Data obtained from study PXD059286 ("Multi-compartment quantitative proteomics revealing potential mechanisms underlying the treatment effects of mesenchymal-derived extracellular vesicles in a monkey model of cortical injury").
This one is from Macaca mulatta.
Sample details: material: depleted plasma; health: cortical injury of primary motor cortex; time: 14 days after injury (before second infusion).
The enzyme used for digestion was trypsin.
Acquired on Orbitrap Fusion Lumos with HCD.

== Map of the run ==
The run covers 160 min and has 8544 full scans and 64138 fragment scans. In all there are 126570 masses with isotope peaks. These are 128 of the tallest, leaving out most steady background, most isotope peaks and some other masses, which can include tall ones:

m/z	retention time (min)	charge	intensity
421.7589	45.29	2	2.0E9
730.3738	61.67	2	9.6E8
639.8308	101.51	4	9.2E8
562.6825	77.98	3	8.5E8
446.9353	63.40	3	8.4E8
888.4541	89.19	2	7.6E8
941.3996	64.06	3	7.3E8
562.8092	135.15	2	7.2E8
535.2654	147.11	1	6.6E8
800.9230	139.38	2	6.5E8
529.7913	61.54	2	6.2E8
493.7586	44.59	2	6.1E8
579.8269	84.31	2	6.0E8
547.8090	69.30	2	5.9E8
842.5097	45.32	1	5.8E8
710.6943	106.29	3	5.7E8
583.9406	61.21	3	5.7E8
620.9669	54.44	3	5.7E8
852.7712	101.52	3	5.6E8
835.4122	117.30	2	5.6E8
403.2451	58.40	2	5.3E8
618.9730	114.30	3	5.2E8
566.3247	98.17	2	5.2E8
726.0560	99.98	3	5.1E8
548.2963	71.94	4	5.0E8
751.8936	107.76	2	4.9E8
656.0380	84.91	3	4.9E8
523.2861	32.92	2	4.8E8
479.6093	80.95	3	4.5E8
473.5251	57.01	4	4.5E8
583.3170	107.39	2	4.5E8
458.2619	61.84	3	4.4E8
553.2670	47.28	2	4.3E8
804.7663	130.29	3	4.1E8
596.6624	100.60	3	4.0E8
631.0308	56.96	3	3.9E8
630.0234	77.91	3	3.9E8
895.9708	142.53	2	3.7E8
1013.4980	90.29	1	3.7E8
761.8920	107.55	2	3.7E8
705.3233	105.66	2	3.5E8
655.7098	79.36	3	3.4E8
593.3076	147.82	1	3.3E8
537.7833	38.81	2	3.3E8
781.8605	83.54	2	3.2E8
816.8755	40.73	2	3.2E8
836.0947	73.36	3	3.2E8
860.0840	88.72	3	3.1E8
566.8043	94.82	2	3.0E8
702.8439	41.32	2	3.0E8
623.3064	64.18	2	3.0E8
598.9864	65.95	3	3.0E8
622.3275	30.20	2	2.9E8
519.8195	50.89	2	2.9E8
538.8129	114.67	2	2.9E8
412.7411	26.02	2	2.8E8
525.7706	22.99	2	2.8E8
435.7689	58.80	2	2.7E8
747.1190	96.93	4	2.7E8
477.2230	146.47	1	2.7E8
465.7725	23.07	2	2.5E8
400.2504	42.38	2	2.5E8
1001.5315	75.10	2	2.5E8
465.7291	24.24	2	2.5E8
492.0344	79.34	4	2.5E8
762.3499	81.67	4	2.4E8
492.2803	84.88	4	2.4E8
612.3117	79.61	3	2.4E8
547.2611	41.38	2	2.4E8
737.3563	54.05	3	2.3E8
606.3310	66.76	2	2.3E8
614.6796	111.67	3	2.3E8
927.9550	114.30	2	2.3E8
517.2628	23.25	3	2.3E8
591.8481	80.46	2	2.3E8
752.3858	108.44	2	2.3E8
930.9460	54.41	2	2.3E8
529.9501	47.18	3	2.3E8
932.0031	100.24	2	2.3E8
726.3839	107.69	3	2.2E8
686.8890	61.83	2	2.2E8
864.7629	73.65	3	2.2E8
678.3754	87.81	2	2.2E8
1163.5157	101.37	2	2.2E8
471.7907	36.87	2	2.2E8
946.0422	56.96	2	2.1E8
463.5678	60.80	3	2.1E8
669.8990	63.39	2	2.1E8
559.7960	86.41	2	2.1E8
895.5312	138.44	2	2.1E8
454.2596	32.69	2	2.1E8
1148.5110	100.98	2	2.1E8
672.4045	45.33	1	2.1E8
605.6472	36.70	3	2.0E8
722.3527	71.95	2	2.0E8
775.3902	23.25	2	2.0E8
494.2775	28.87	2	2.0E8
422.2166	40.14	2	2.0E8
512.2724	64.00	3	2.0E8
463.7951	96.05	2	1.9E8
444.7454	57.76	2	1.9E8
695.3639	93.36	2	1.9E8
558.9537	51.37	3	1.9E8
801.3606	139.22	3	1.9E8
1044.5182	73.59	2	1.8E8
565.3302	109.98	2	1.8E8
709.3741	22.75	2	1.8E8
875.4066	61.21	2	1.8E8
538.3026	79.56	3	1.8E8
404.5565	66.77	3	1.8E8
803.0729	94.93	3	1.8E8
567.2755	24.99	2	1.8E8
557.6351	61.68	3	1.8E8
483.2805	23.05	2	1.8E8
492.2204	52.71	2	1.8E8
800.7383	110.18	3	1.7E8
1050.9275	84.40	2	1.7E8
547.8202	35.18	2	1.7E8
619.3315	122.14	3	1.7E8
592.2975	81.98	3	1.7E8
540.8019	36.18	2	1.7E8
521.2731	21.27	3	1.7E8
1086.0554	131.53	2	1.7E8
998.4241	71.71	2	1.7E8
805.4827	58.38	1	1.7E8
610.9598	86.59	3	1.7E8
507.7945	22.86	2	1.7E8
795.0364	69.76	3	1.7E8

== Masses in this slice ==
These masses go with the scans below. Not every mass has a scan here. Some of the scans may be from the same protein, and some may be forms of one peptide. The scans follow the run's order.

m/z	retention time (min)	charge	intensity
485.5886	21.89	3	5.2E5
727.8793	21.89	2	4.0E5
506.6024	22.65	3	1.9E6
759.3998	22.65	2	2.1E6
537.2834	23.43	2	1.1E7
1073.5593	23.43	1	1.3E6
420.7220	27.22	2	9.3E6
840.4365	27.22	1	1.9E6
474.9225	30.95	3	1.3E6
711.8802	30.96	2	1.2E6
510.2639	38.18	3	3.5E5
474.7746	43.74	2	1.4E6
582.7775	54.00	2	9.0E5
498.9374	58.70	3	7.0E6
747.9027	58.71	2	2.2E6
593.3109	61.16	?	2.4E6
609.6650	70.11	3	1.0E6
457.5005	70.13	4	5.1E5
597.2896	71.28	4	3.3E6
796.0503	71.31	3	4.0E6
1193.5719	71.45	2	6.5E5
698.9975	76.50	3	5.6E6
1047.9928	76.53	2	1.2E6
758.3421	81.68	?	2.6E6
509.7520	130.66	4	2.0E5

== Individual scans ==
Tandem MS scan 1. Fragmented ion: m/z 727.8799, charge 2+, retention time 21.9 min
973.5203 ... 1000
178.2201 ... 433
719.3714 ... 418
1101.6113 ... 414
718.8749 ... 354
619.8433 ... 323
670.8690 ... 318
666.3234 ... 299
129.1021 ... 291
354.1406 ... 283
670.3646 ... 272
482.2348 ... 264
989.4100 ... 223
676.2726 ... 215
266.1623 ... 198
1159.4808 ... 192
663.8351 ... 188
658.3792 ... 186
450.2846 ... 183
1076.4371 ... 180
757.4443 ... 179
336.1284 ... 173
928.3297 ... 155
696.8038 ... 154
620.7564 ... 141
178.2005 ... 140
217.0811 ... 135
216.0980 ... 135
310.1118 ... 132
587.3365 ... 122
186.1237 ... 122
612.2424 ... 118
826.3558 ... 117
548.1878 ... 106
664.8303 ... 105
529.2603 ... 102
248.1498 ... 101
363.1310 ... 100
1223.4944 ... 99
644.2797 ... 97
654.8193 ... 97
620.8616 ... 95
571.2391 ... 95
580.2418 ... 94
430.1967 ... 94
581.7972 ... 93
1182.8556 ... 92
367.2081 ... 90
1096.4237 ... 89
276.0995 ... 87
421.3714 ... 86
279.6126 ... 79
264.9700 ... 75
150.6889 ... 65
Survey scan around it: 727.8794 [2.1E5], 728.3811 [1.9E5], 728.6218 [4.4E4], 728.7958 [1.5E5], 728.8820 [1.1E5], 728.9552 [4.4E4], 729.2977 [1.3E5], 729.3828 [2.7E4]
Best hit: DTHKSEVAHRFK
ID confidence: 99%
What each peak is:
  973.52 y8
  719.37 precursor-NH3 2+
  1101.61 y9
  718.87 precursor-H2O 2+
  619.84 y10 2+
  670.87 y11 2+ iso1
  129.10 y1-H2O
  354.14 b3
  670.36 y11 2+
  482.23 b4
  266.16 internal HK
  658.38 y5
  450.28 y3
  757.44 y6
  336.13 b3-H2O
  217.08 b2
  587.34 y4
  654.82 b11 2+
  367.21 internal THK

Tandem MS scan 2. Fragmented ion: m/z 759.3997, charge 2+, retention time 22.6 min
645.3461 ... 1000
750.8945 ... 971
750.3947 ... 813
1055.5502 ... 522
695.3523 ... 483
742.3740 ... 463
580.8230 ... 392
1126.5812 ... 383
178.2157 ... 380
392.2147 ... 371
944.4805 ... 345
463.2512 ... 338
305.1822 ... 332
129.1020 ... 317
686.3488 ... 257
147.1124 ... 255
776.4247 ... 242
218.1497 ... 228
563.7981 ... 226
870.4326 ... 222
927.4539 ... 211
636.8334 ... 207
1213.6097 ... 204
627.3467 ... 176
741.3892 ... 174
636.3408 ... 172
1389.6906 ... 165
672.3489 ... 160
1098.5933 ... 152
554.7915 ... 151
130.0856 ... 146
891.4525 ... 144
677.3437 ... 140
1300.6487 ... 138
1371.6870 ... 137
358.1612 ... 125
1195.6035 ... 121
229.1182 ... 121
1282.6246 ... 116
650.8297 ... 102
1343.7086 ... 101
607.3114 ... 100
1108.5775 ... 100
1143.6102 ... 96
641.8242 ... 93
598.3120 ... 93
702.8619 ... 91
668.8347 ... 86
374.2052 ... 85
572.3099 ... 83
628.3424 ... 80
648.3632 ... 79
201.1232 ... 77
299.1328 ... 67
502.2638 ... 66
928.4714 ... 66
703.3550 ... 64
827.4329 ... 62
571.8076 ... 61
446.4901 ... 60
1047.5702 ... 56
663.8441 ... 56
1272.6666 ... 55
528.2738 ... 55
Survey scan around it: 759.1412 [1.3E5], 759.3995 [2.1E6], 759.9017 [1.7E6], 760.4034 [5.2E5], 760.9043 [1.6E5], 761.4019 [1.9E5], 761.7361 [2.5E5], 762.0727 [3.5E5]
Best hit: LDELRDQGKASSAK
ID confidence: 99%
What each peak is:
  645.35 y12 2+
  750.89 precursor-NH3 2+
  750.39 precursor-H2O 2+
  1055.55 b9
  742.37 b6
  580.82 y11 2+
  1126.58 b10
  392.21 y4
  463.25 y5
  305.18 y3
  129.10 y1-H2O
  686.35 b13 2+
  147.11 y1
  776.42 y8
  218.15 y2
  563.80 b10 2+
  870.43 b7
  927.45 b8
  636.83 y12-NH3 2+
  1213.61 b11
  627.35 b5
  636.34 y12-H2O 2+
  1098.59 a10
  554.79 b10-H2O 2+
  130.09 y1-NH3
  891.45 y9
  677.34 b13-H2O 2+
  1300.65 b12
  1371.69 b13
  358.16 b3
  1195.60 b11-H2O
  229.12 b2
  650.83 b12 2+
  607.31 b11 2+
  1108.58 b10-H2O
  1143.61 y11-NH3
  641.82 b12-H2O 2+
  598.31 b11-H2O 2+
  702.86 y13 2+
  374.21 y4-H2O
  572.31 y11-NH3 2+
  648.36 y7
  201.12 a2
  1272.67 y12-NH3
  528.27 b9 2+

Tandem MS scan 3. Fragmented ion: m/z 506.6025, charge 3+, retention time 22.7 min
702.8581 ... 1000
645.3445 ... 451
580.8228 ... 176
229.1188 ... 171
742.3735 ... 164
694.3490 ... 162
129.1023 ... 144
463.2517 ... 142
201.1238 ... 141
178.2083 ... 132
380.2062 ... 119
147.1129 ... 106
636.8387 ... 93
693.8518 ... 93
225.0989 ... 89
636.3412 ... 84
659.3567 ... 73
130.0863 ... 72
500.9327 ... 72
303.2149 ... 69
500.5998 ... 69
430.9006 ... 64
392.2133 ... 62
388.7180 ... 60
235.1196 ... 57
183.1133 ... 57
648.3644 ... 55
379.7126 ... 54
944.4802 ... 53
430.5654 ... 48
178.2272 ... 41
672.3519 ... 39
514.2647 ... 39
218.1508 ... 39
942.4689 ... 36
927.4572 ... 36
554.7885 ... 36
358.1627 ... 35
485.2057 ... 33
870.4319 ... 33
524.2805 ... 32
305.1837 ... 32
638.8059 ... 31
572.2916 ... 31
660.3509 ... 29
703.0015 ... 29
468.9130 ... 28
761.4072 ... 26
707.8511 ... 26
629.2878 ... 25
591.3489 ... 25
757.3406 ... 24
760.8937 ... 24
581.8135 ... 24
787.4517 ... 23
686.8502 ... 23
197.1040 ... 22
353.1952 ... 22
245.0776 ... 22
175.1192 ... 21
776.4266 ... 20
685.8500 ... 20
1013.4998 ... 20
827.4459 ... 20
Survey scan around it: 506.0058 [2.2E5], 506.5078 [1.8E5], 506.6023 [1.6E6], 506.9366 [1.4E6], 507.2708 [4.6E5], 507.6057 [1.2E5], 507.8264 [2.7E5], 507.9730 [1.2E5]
Same neutral mass as scan 2, in a different charge state and at about the same time. The peaks in common include that scan's y3, y4, y5, y7, y8, y11 2+, y12 2+ and y13 2+.
Best hit: LDELRDQGKASSAK
ID confidence: 99%
What each peak is:
  702.86 y13 2+
  645.34 y12 2+
  580.82 y11 2+
  229.12 b2
  742.37 b6
  694.35 y13-NH3 2+
  129.10 y1-H2O
  463.25 y5
  201.12 a2
  380.21 y8-NH3 2+
  147.11 y1
  636.84 y12-H2O 2+ iso1
  693.85 y13-H2O 2+
  636.34 y12-H2O 2+
  130.09 y1-NH3
  500.93 precursor-H2O 3+ iso1
  500.60 precursor-H2O 3+
  430.90 y12 3+ iso1
  392.21 y4
  388.72 y8 2+
  648.36 y7
  379.71 y8-H2O 2+
  430.57 y12 3+
  514.26 internal DELR
  218.15 y2
  927.46 b8
  554.79 b10-H2O 2+
  358.16 b3
  870.43 b7
  524.28 y10 2+
  305.18 y3
  591.35 y6
  245.08 internal DE
  776.43 y8

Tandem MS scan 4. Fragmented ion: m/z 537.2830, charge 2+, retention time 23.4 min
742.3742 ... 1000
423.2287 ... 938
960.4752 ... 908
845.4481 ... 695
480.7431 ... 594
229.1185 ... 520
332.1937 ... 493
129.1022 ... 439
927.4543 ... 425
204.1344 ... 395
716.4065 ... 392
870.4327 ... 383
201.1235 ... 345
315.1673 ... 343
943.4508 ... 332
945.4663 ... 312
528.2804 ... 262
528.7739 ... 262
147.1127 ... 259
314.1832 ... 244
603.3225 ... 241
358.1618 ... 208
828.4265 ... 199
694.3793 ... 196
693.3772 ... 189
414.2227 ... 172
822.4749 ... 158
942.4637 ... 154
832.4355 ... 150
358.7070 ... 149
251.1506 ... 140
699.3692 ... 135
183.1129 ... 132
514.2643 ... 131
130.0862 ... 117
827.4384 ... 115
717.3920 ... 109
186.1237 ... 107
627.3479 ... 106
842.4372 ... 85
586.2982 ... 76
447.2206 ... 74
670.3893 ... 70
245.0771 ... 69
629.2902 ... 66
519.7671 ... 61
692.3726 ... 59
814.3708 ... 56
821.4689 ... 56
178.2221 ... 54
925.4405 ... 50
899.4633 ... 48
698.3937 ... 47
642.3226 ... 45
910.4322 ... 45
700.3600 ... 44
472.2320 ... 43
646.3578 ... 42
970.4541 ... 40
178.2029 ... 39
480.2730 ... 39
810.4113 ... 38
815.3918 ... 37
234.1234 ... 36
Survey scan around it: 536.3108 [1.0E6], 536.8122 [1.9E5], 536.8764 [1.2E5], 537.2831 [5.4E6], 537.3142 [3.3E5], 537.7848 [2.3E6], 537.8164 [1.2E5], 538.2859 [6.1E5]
Against scan 2, the neutral mass is about 444.23 Da lighter. Shared peaks include that scan's b2, b3, b5, b6, b7, b8 and y1. Moved by the same mass, divided by the ion's charge: that scan's y7 to 204.13 (y2 here), y8 to 332.19 (y3 here), y9 to 447.22 (y4 here), y11 2+ to 358.71 (y6 2+ here), y12 2+ to 423.23 (y7 2+ here).
Best hit: LDELRDQGK
ID confidence: 99%
What each peak is:
  742.37 b6
  423.23 y7 2+
  960.48 y8
  845.45 y7
  480.74 y8 2+
  229.12 b2
  332.19 y3
  129.10 y1-H2O
  927.45 b8
  204.13 y2
  716.41 y6
  870.43 b7
  201.12 a2
  315.17 y3-NH3
  943.45 y8-NH3
  528.28 precursor-H2O 2+
  528.77 precursor-NH3 2+
  147.11 y1
  314.18 y3-H2O
  603.32 y5
  358.16 b3
  828.43 y7-NH3
  414.22 y7-H2O 2+
  942.46 y8-H2O
  358.71 y6 2+
  514.26 internal DELR
  130.09 y1-NH3
  827.44 y7-H2O
  186.12 y2-H2O
  627.35 b5
  842.44 a7
  586.30 y5-NH3
  447.22 y4
  245.08 internal DE
  899.46 a8
  698.39 y6-H2O
  910.43 b8-NH3
  472.23 y8-NH3 2+

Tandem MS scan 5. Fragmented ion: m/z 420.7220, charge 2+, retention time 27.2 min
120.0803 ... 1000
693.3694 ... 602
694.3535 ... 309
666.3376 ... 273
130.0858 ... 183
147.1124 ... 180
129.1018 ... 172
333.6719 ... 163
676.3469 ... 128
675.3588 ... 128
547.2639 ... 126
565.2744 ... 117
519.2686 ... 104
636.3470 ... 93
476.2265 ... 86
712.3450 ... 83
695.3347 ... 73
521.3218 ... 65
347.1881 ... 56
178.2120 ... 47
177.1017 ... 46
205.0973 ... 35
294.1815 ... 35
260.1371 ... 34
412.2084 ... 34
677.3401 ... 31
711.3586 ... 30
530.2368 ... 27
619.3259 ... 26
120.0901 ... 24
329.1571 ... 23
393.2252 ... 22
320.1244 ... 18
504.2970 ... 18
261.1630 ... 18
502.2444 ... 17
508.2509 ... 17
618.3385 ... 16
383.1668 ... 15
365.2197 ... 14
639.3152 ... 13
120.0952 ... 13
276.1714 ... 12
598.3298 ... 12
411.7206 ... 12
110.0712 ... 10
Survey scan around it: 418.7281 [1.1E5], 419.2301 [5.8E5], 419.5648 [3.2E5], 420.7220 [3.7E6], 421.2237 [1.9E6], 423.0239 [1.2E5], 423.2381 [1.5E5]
Best hit: FGDRAFK
ID confidence: 99%
What each peak is:
  120.08 immonium F
  693.37 y6
  130.09 y1-NH3
  147.11 y1
  129.10 y1-H2O
  676.35 y6-NH3
  675.36 y6-H2O
  547.26 b5
  519.27 a5
  636.35 y5
  476.23 b4
  521.32 y4
  347.19 y6 2+
  177.10 a2
  205.10 b2
  294.18 y2
  412.21 precursor-NH3 2+
  530.24 b5-NH3
  619.33 y5-NH3
  329.16 internal GDR
  320.12 b3
  504.30 y4-NH3
  261.16 y4 2+
  618.34 y5-H2O
  365.22 y3
  276.17 y2-H2O
  411.72 precursor-H2O 2+

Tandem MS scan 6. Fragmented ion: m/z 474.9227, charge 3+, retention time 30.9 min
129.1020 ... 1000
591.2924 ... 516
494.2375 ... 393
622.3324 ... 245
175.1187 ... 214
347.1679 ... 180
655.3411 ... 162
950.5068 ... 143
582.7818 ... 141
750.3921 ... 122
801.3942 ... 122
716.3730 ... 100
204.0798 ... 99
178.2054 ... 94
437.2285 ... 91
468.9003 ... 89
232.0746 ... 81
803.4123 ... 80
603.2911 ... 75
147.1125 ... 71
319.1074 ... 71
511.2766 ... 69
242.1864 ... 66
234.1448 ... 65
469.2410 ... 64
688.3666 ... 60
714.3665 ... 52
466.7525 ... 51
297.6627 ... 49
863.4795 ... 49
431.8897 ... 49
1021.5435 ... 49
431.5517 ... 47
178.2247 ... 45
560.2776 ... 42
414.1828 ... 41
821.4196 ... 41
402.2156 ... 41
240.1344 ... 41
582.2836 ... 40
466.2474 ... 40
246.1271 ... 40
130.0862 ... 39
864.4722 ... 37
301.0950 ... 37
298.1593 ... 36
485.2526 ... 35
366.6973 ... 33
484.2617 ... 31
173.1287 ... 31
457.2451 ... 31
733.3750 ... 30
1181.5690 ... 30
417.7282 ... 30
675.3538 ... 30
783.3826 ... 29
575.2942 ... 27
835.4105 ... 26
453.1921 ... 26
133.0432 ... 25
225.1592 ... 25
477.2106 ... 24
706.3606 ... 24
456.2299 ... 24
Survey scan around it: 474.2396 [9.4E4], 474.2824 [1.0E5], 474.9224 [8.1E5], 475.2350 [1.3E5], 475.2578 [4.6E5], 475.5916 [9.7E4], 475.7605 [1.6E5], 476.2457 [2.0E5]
Best hit: LKC(cam)ASLQKFGDR
ID confidence: 99%
What each peak is:
  591.29 y10 2+
  494.24 y4
  622.33 y5
  175.12 y1
  347.17 y3
  655.34 y11 2+
  950.51 y8
  582.78 y10-NH3 2+
  750.39 y6
  204.08 internal C(cam)A-CO
  437.23 y11 3+
  232.07 internal C(cam)A
  319.11 internal C(cam)AS
  511.28 y9 2+
  242.19 b2
  469.24 precursor-NH3 3+
  466.75 y8-H2O 2+
  863.48 y7
  1021.54 y9
  402.22 b3
  582.28 y10-H2O 2+
  301.10 internal C(cam)AS-H2O
  366.70 y6-H2O 2+
  1181.57 y10
  133.04 immonium C(cam)
  225.16 b2-NH3
  477.21 y4-NH3
  456.23 b4-NH3

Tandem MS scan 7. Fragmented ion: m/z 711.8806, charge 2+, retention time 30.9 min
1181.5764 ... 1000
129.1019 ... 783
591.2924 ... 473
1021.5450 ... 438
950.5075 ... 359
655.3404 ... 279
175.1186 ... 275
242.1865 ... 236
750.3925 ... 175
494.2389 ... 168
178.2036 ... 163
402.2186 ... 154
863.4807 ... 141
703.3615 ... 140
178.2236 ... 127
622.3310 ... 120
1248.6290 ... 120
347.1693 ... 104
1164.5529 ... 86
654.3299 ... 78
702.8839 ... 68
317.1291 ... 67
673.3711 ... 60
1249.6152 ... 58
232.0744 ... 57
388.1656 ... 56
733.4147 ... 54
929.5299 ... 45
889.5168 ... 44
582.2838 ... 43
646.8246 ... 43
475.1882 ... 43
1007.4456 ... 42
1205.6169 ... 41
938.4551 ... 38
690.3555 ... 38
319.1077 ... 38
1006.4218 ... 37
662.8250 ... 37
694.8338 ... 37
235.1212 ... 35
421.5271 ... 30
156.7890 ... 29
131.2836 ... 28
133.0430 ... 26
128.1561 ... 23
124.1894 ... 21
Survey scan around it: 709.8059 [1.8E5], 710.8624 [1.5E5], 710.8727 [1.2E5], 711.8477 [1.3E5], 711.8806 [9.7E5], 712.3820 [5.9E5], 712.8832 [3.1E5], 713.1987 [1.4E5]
The same neutral mass as scan 6, in a different charge state and at about the same time. The peaks in common include scan 6's y5, y6, y7, y8, y9, y10, y10 2+ and y11 2+.
Best hit: LKC(cam)ASLQKFGDR
ID confidence: 99%
What each peak is:
  1181.58 y10
  591.29 y10 2+
  1021.55 y9
  950.51 y8
  655.34 y11 2+
  175.12 y1
  242.19 b2
  750.39 y6
  494.24 y4
  402.22 b3
  863.48 y7
  703.36 precursor-NH3 2+
  622.33 y5
  1248.63 b11
  347.17 y3
  1164.55 y10-NH3
  702.88 precursor-H2O 2+
  673.37 b6
  232.07 internal C(cam)A
  929.53 b8
  582.28 y10-H2O 2+
  646.82 y11-NH3 2+
  319.11 internal C(cam)AS
  133.04 immonium C(cam)

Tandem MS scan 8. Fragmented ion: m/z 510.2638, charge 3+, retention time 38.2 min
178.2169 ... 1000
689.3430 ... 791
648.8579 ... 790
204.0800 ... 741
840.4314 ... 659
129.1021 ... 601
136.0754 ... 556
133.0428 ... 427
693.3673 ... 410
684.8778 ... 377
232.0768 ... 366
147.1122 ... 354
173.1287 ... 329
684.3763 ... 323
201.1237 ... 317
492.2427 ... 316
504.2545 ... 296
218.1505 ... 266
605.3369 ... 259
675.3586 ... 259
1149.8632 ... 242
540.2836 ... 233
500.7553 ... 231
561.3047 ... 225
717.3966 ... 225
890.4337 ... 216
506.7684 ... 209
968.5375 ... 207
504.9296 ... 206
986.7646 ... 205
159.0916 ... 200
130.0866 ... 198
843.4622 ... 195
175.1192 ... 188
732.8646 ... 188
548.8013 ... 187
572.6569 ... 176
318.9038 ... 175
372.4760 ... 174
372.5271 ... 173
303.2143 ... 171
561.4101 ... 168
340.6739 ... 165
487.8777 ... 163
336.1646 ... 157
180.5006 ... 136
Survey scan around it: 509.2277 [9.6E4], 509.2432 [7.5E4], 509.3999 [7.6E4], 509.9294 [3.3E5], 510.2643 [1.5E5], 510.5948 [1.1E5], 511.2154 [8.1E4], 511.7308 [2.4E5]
Best hit: C(cam)ASLQKFGDRAFK isolated at M+1
ID confidence: 99%
What each peak is:
  648.86 y11 2+
  204.08 a2
  840.43 y7
  129.10 y1-H2O
  133.04 a1
  693.37 y6
  684.88 y12 2+ iso1
  232.08 b2
  147.11 y1
  173.13 internal SL-CO
  684.38 y12 2+
  201.12 internal SL
  504.25 precursor-NH3 3+
  605.34 y10 2+
  675.36 y6-H2O
  540.28 y9-NH3 2+
  968.54 y8
  130.09 y1-NH3
  548.80 y9 2+
  336.16 b6-NH3 2+

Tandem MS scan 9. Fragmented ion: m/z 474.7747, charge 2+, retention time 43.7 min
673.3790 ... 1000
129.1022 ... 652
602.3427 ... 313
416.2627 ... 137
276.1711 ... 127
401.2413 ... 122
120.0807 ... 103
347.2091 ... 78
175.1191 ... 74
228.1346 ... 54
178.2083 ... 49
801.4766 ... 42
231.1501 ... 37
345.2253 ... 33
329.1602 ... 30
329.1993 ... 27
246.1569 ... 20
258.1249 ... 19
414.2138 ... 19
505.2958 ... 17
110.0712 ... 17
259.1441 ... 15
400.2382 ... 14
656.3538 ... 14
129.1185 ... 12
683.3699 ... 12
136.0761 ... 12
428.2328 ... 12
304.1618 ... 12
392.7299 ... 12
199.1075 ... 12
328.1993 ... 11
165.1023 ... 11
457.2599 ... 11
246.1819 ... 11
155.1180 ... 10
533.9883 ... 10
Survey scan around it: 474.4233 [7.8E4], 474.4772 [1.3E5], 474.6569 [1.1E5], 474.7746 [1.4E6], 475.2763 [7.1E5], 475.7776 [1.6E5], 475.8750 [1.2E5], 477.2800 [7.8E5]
Best hit: FKAWAVAR
ID confidence: 99%
What each peak is:
  673.38 y6
  602.34 y5
  416.26 y4
  276.17 b2
  401.24 y7 2+
  120.08 immonium F
  347.21 b3
  175.12 y1
  801.48 y7
  345.23 y3
  329.16 internal AWA
  329.20 b3-H2O
  246.16 y2
  258.12 internal AW
  259.14 b2-NH3
  656.35 y6-NH3
  428.23 internal AWAV
  392.73 y7-NH3 2+
  328.20 y3-NH3
  457.26 internal KAWA

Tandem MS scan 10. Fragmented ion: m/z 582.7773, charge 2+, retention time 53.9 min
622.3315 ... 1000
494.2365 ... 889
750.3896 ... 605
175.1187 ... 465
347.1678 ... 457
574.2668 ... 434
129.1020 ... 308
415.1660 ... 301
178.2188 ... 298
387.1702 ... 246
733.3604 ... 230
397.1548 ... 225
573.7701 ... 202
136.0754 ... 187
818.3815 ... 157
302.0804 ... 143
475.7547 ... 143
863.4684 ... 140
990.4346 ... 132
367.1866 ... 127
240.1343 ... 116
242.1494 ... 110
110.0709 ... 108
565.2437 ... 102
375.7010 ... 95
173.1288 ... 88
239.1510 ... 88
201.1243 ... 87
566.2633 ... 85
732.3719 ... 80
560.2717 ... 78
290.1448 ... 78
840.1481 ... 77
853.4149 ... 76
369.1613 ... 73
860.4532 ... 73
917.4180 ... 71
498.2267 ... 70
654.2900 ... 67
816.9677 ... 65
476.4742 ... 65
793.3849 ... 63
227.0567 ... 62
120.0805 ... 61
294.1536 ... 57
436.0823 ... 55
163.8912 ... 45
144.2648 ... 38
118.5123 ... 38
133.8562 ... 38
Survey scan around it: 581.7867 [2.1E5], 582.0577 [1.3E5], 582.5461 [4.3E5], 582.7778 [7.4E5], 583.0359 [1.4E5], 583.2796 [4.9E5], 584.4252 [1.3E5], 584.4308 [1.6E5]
Compared with scan 6, this peptide measures about 258.21 Da lighter. Shared peaks include scan 6's y1, y3, y4, y5, y6 and y7.
Best hit: C(pyrocam)ASLQKFGDR
ID confidence: 75%
What each peak is:
  622.33 y5
  494.24 y4
  750.39 y6
  175.12 y1
  347.17 y3
  574.27 precursor-NH3 2+
  415.17 b4
  387.17 a4
  733.36 y6-NH3
  397.15 b4-H2O
  573.77 precursor-H2O 2+
  818.38 b7
  302.08 b3
  475.75 y8 2+
  863.47 y7
  990.43 b9
  367.19 y6-NH3 2+
  242.15 internal LQ
  375.70 y6 2+
  173.13 internal SL-CO
  201.12 internal SL
  732.37 y6-H2O
  290.14 y2
  654.29 b6-NH3
  120.08 immonium F

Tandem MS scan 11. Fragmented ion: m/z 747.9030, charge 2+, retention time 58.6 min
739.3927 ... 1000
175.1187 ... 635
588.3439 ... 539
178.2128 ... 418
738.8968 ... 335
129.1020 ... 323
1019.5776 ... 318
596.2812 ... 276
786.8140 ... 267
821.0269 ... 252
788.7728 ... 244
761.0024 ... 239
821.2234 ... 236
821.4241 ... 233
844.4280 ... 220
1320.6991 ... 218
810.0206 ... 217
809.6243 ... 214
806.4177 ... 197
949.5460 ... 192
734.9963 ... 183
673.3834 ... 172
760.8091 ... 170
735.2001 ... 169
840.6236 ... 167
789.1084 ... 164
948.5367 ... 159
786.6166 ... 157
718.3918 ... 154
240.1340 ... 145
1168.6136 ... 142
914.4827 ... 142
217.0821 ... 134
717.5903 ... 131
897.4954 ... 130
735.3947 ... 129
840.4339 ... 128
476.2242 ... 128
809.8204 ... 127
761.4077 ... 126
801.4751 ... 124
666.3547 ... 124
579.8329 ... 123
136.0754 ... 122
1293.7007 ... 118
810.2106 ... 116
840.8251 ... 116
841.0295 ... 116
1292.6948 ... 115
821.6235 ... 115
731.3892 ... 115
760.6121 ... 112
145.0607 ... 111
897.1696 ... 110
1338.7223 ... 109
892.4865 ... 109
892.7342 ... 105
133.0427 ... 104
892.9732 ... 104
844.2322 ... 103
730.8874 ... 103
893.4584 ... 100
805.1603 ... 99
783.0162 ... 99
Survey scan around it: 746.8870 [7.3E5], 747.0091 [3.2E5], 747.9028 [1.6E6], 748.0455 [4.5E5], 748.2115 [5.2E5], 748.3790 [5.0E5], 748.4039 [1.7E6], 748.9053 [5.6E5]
Against scan 9, the neutral mass is about 546.26 Da heavier. Recurring here: scan 9's y1, y6 and y7. Moved by the same mass: scan 9's b3 to 893.46 (b8 here).
Best hit: FGDRAFKAWAVAR
ID confidence: 99%
What each peak is:
  739.39 precursor-NH3 2+
  175.12 y1
  588.34 y10 2+
  738.90 precursor-H2O 2+
  1019.58 y9
  1320.70 b12
  673.38 y6
  948.54 y8
  476.22 b4
  801.48 y7
  579.83 y10-NH3 2+
  1293.70 a12 iso1
  1292.69 a12
  893.46 b8

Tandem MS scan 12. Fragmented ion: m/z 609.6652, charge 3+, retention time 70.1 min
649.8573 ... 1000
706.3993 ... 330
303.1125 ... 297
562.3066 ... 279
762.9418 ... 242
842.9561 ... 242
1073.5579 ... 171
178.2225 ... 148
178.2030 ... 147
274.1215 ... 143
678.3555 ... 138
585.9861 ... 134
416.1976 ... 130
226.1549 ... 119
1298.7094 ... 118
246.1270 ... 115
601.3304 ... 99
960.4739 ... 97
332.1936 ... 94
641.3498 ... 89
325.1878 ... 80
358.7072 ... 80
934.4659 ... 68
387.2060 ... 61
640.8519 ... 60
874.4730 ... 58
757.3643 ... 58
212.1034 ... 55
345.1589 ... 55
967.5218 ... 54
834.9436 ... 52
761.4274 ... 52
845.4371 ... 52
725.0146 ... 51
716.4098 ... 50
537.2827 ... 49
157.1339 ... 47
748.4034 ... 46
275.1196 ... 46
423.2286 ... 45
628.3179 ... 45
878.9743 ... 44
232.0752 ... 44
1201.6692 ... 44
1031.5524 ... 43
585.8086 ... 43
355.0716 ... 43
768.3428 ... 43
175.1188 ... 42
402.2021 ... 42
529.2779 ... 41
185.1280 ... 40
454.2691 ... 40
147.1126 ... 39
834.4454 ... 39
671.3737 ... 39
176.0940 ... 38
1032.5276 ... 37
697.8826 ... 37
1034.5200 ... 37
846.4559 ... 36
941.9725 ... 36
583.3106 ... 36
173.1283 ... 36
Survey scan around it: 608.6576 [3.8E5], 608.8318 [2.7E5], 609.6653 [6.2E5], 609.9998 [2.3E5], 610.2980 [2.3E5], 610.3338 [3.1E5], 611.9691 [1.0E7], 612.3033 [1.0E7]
Against scan 4, this peptide measures about 753.42 Da heavier. The peaks in common include that scan's y1, y3, y6, y6 2+, y7 2+ and y8.
Best hit: AAC(cam)LLPKLDELRDQGK
ID confidence: 99%
What each peak is:
  649.86 y11 2+
  706.40 y12 2+
  303.11 b3
  562.31 y14 3+
  762.94 y13 2+
  842.96 y14 2+
  1073.56 y9
  274.12 internal C(cam)L
  585.99 y15 3+
  416.20 b4
  226.15 internal PK
  1298.71 y11
  246.13 internal C(cam)L-CO
  601.33 y10 2+
  960.47 y8
  332.19 y3
  641.35 y11-NH3 2+
  358.71 y6 2+
  387.21 internal C(cam)LL
  640.85 y11-H2O 2+
  345.16 internal AC(cam)L
  834.94 y14-NH3 2+ iso1
  716.41 y6
  537.28 y9 2+
  748.40 b13 2+
  275.12 a3
  423.23 y7 2+
  232.08 internal AC(cam)
  529.28 b5
  454.27 internal PKLD
  147.11 y1
  834.45 y14-NH3 2+
  697.88 y12-NH3 2+
  583.31 internal PKLDE

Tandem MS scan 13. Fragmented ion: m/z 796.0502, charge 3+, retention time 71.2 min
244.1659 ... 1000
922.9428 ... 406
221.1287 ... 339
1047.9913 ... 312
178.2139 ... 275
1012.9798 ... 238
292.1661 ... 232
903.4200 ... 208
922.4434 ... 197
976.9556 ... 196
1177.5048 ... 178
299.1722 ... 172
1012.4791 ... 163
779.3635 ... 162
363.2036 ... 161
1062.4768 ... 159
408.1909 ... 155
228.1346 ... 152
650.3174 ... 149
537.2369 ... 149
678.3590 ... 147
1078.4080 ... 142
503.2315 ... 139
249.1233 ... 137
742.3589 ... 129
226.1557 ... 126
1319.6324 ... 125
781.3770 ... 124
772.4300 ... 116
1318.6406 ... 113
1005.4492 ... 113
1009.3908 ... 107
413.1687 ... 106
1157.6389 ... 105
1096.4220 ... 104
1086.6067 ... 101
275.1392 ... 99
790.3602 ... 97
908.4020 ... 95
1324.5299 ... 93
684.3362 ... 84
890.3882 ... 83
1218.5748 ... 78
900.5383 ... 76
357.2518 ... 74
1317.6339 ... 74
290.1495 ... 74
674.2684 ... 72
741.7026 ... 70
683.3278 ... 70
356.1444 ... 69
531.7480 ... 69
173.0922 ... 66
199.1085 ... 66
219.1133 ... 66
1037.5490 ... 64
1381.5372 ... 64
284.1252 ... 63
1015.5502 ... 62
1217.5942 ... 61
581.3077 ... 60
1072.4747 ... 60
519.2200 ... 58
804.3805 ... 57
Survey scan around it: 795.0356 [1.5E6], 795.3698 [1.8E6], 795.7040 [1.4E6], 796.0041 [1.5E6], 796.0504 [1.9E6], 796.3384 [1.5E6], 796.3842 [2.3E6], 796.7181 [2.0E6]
Best hit: YKAAFAEC(cam)C(cam)QAADKAAC(cam)LLPK
ID confidence: 99%
What each peak is:
  244.17 y2
  1047.99 y19 2+
  1012.98 y18 2+ iso1
  292.17 b2
  903.42 y16 2+
  976.96 y17 2+
  1012.48 y18 2+
  363.20 b3
  226.16 y2-H2O
  781.38 b7
  772.43 y7
  1157.64 y11
  1086.61 y10
  275.14 b2-NH3
  900.54 y8
  357.25 y3
  290.15 internal AAF
  1015.55 y9
  581.31 b5

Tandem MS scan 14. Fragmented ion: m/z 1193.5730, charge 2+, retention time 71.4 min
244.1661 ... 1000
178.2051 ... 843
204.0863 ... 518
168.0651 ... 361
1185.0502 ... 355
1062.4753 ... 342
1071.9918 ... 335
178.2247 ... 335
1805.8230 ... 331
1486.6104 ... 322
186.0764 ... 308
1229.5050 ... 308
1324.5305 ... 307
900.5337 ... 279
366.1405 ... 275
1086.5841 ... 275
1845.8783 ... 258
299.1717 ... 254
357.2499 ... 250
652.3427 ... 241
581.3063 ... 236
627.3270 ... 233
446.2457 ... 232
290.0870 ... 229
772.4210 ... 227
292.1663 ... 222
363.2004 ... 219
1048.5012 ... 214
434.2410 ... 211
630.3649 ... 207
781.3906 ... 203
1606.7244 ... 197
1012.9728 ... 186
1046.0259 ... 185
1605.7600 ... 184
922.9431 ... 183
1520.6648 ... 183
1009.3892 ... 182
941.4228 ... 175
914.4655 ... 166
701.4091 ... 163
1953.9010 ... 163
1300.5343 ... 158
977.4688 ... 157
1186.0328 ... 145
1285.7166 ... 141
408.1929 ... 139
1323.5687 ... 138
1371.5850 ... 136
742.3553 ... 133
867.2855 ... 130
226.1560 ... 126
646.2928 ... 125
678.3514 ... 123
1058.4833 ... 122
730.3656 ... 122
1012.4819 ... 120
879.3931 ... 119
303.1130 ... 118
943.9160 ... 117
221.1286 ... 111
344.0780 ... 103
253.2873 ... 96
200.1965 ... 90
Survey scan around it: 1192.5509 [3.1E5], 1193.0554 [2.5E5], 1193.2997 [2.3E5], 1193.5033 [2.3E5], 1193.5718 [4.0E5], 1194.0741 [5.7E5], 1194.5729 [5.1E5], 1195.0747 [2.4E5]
The same neutral mass as scan 13, at another charge and at about the same time. Shared peaks include that scan's b3, b5, b7, y2, y3, y8, y10 and y18 2+.
Best hit: YKAAFAEC(cam)C(cam)QAADKAAC(cam)LLPK
ID confidence: 99%
What each peak is:
  244.17 y2
  1185.05 precursor-NH3 2+
  1071.99 b19 2+
  1805.82 y16
  1486.61 b13
  1229.51 b10
  900.53 y8
  1086.58 y10
  357.25 y3
  652.34 b6
  581.31 b5
  292.17 b2
  363.20 b3
  434.24 b4
  630.36 y5
  781.39 b7
  1605.76 y14
  941.42 b8
  701.41 y6
  1300.53 b11
  1285.72 y12
  1371.59 b12
  226.16 y2-H2O
  1012.48 y18 2+
  303.11 internal AAC(cam)

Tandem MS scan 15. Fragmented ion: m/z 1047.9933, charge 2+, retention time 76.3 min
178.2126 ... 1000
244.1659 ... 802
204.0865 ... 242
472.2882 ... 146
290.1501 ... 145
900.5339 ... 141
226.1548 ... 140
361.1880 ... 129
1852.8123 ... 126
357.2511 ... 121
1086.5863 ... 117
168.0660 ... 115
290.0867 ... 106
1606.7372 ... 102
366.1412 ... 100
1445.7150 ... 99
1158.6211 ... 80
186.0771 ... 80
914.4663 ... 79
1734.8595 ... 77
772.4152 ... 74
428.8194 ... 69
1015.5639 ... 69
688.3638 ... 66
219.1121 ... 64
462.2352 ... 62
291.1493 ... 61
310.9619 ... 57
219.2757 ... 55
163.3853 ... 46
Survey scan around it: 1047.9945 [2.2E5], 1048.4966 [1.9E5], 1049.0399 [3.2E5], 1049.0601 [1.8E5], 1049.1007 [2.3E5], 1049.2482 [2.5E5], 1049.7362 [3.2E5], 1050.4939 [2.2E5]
Against scan 13, the neutral mass is about 291.16 Da lighter. Recurring here: scan 13's y2, y3, y8, y9 and y10. Shifted by that mass: that scan's b5 to 290.15 (b3 here).
Best hit: AAFAEC(cam)C(cam)QAADKAAC(cam)LLPK
ID confidence: 90%
What each peak is:
  244.17 y2
  290.15 b3
  900.53 y8
  226.15 y2-H2O
  361.19 b4
  357.25 y3
  1086.59 y10
  1445.72 y13
  1015.56 y9

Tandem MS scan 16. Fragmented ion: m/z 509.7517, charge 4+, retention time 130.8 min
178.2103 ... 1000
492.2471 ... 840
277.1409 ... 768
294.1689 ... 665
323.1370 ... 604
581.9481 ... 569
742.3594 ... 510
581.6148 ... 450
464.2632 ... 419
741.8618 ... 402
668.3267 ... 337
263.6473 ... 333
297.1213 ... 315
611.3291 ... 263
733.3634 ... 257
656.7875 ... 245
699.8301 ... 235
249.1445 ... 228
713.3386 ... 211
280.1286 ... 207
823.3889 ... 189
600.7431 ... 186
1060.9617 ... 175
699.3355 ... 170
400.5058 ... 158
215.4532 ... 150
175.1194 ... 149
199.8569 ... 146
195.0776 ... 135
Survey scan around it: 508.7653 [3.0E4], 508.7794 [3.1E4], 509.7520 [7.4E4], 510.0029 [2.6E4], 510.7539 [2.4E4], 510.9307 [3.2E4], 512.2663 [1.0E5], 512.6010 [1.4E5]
Best hit: RHPYFYAPELLFFAAR + a calcium ion in place of two protons (+37.947 Da) (site open)
ID confidence: 90%
What each peak is:
  277.14 b2-NH3
  294.17 b2
  742.36 y12 2+ iso1
  464.26 y4
  741.86 y12 2+
  668.33 y11 2+
  611.33 y5
  713.34 b11 2+
  823.39 y13 2+
  400.51 b9 3+
  175.12 y1

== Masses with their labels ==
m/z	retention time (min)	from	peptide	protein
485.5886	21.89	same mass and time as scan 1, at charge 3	DTHKSEVAHRFK	ALB
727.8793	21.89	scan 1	DTHKSEVAHRFK	ALB
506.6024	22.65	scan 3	LDELRDQGKASSAK	a variant or close relative of ALB
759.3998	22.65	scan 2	LDELRDQGKASSAK	a variant or close relative of ALB
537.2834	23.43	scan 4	LDELRDQGK	a variant or close relative of ALB
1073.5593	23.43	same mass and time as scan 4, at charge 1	LDELRDQGK	a variant or close relative of ALB
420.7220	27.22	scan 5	FGDRAFK	ALB
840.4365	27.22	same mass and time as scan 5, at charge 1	FGDRAFK	ALB
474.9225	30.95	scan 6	LKC(cam)ASLQKFGDR	ALB
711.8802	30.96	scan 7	LKC(cam)ASLQKFGDR	ALB
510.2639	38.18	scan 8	C(cam)ASLQKFGDRAFK isolated at M+1	ALB
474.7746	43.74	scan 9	FKAWAVAR	ALB
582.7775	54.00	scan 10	C(pyrocam)ASLQKFGDR (uncertain)	ALB, if the peptide is right
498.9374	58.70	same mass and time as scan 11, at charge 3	FGDRAFKAWAVAR	ALB
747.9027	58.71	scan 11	FGDRAFKAWAVAR	ALB
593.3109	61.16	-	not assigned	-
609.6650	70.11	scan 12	AAC(cam)LLPKLDELRDQGK	a variant or close relative of ALB
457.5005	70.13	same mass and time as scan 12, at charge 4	AAC(cam)LLPKLDELRDQGK	a variant or close relative of ALB
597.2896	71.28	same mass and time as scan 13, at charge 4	YKAAFAEC(cam)C(cam)QAADKAAC(cam)LLPK	ALB
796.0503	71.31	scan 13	YKAAFAEC(cam)C(cam)QAADKAAC(cam)LLPK	ALB
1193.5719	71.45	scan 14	YKAAFAEC(cam)C(cam)QAADKAAC(cam)LLPK	ALB
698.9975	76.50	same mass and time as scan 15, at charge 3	AAFAEC(cam)C(cam)QAADKAAC(cam)LLPK	ALB
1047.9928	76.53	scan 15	AAFAEC(cam)C(cam)QAADKAAC(cam)LLPK	ALB
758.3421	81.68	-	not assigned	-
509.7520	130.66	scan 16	RHPYFYAPELLFFAAR plus a calcium ion in place of two protons (+37.947 Da), site not determined	ALB

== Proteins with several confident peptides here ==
- Scans 1, 2, 3, 4, 5, 6, 7, 8, 9, 11, 12, 13, 14, 15 and 16: 12 peptides of Albumin (ALB, Q28522) or of its close relatives. Scan 10 may belong here too.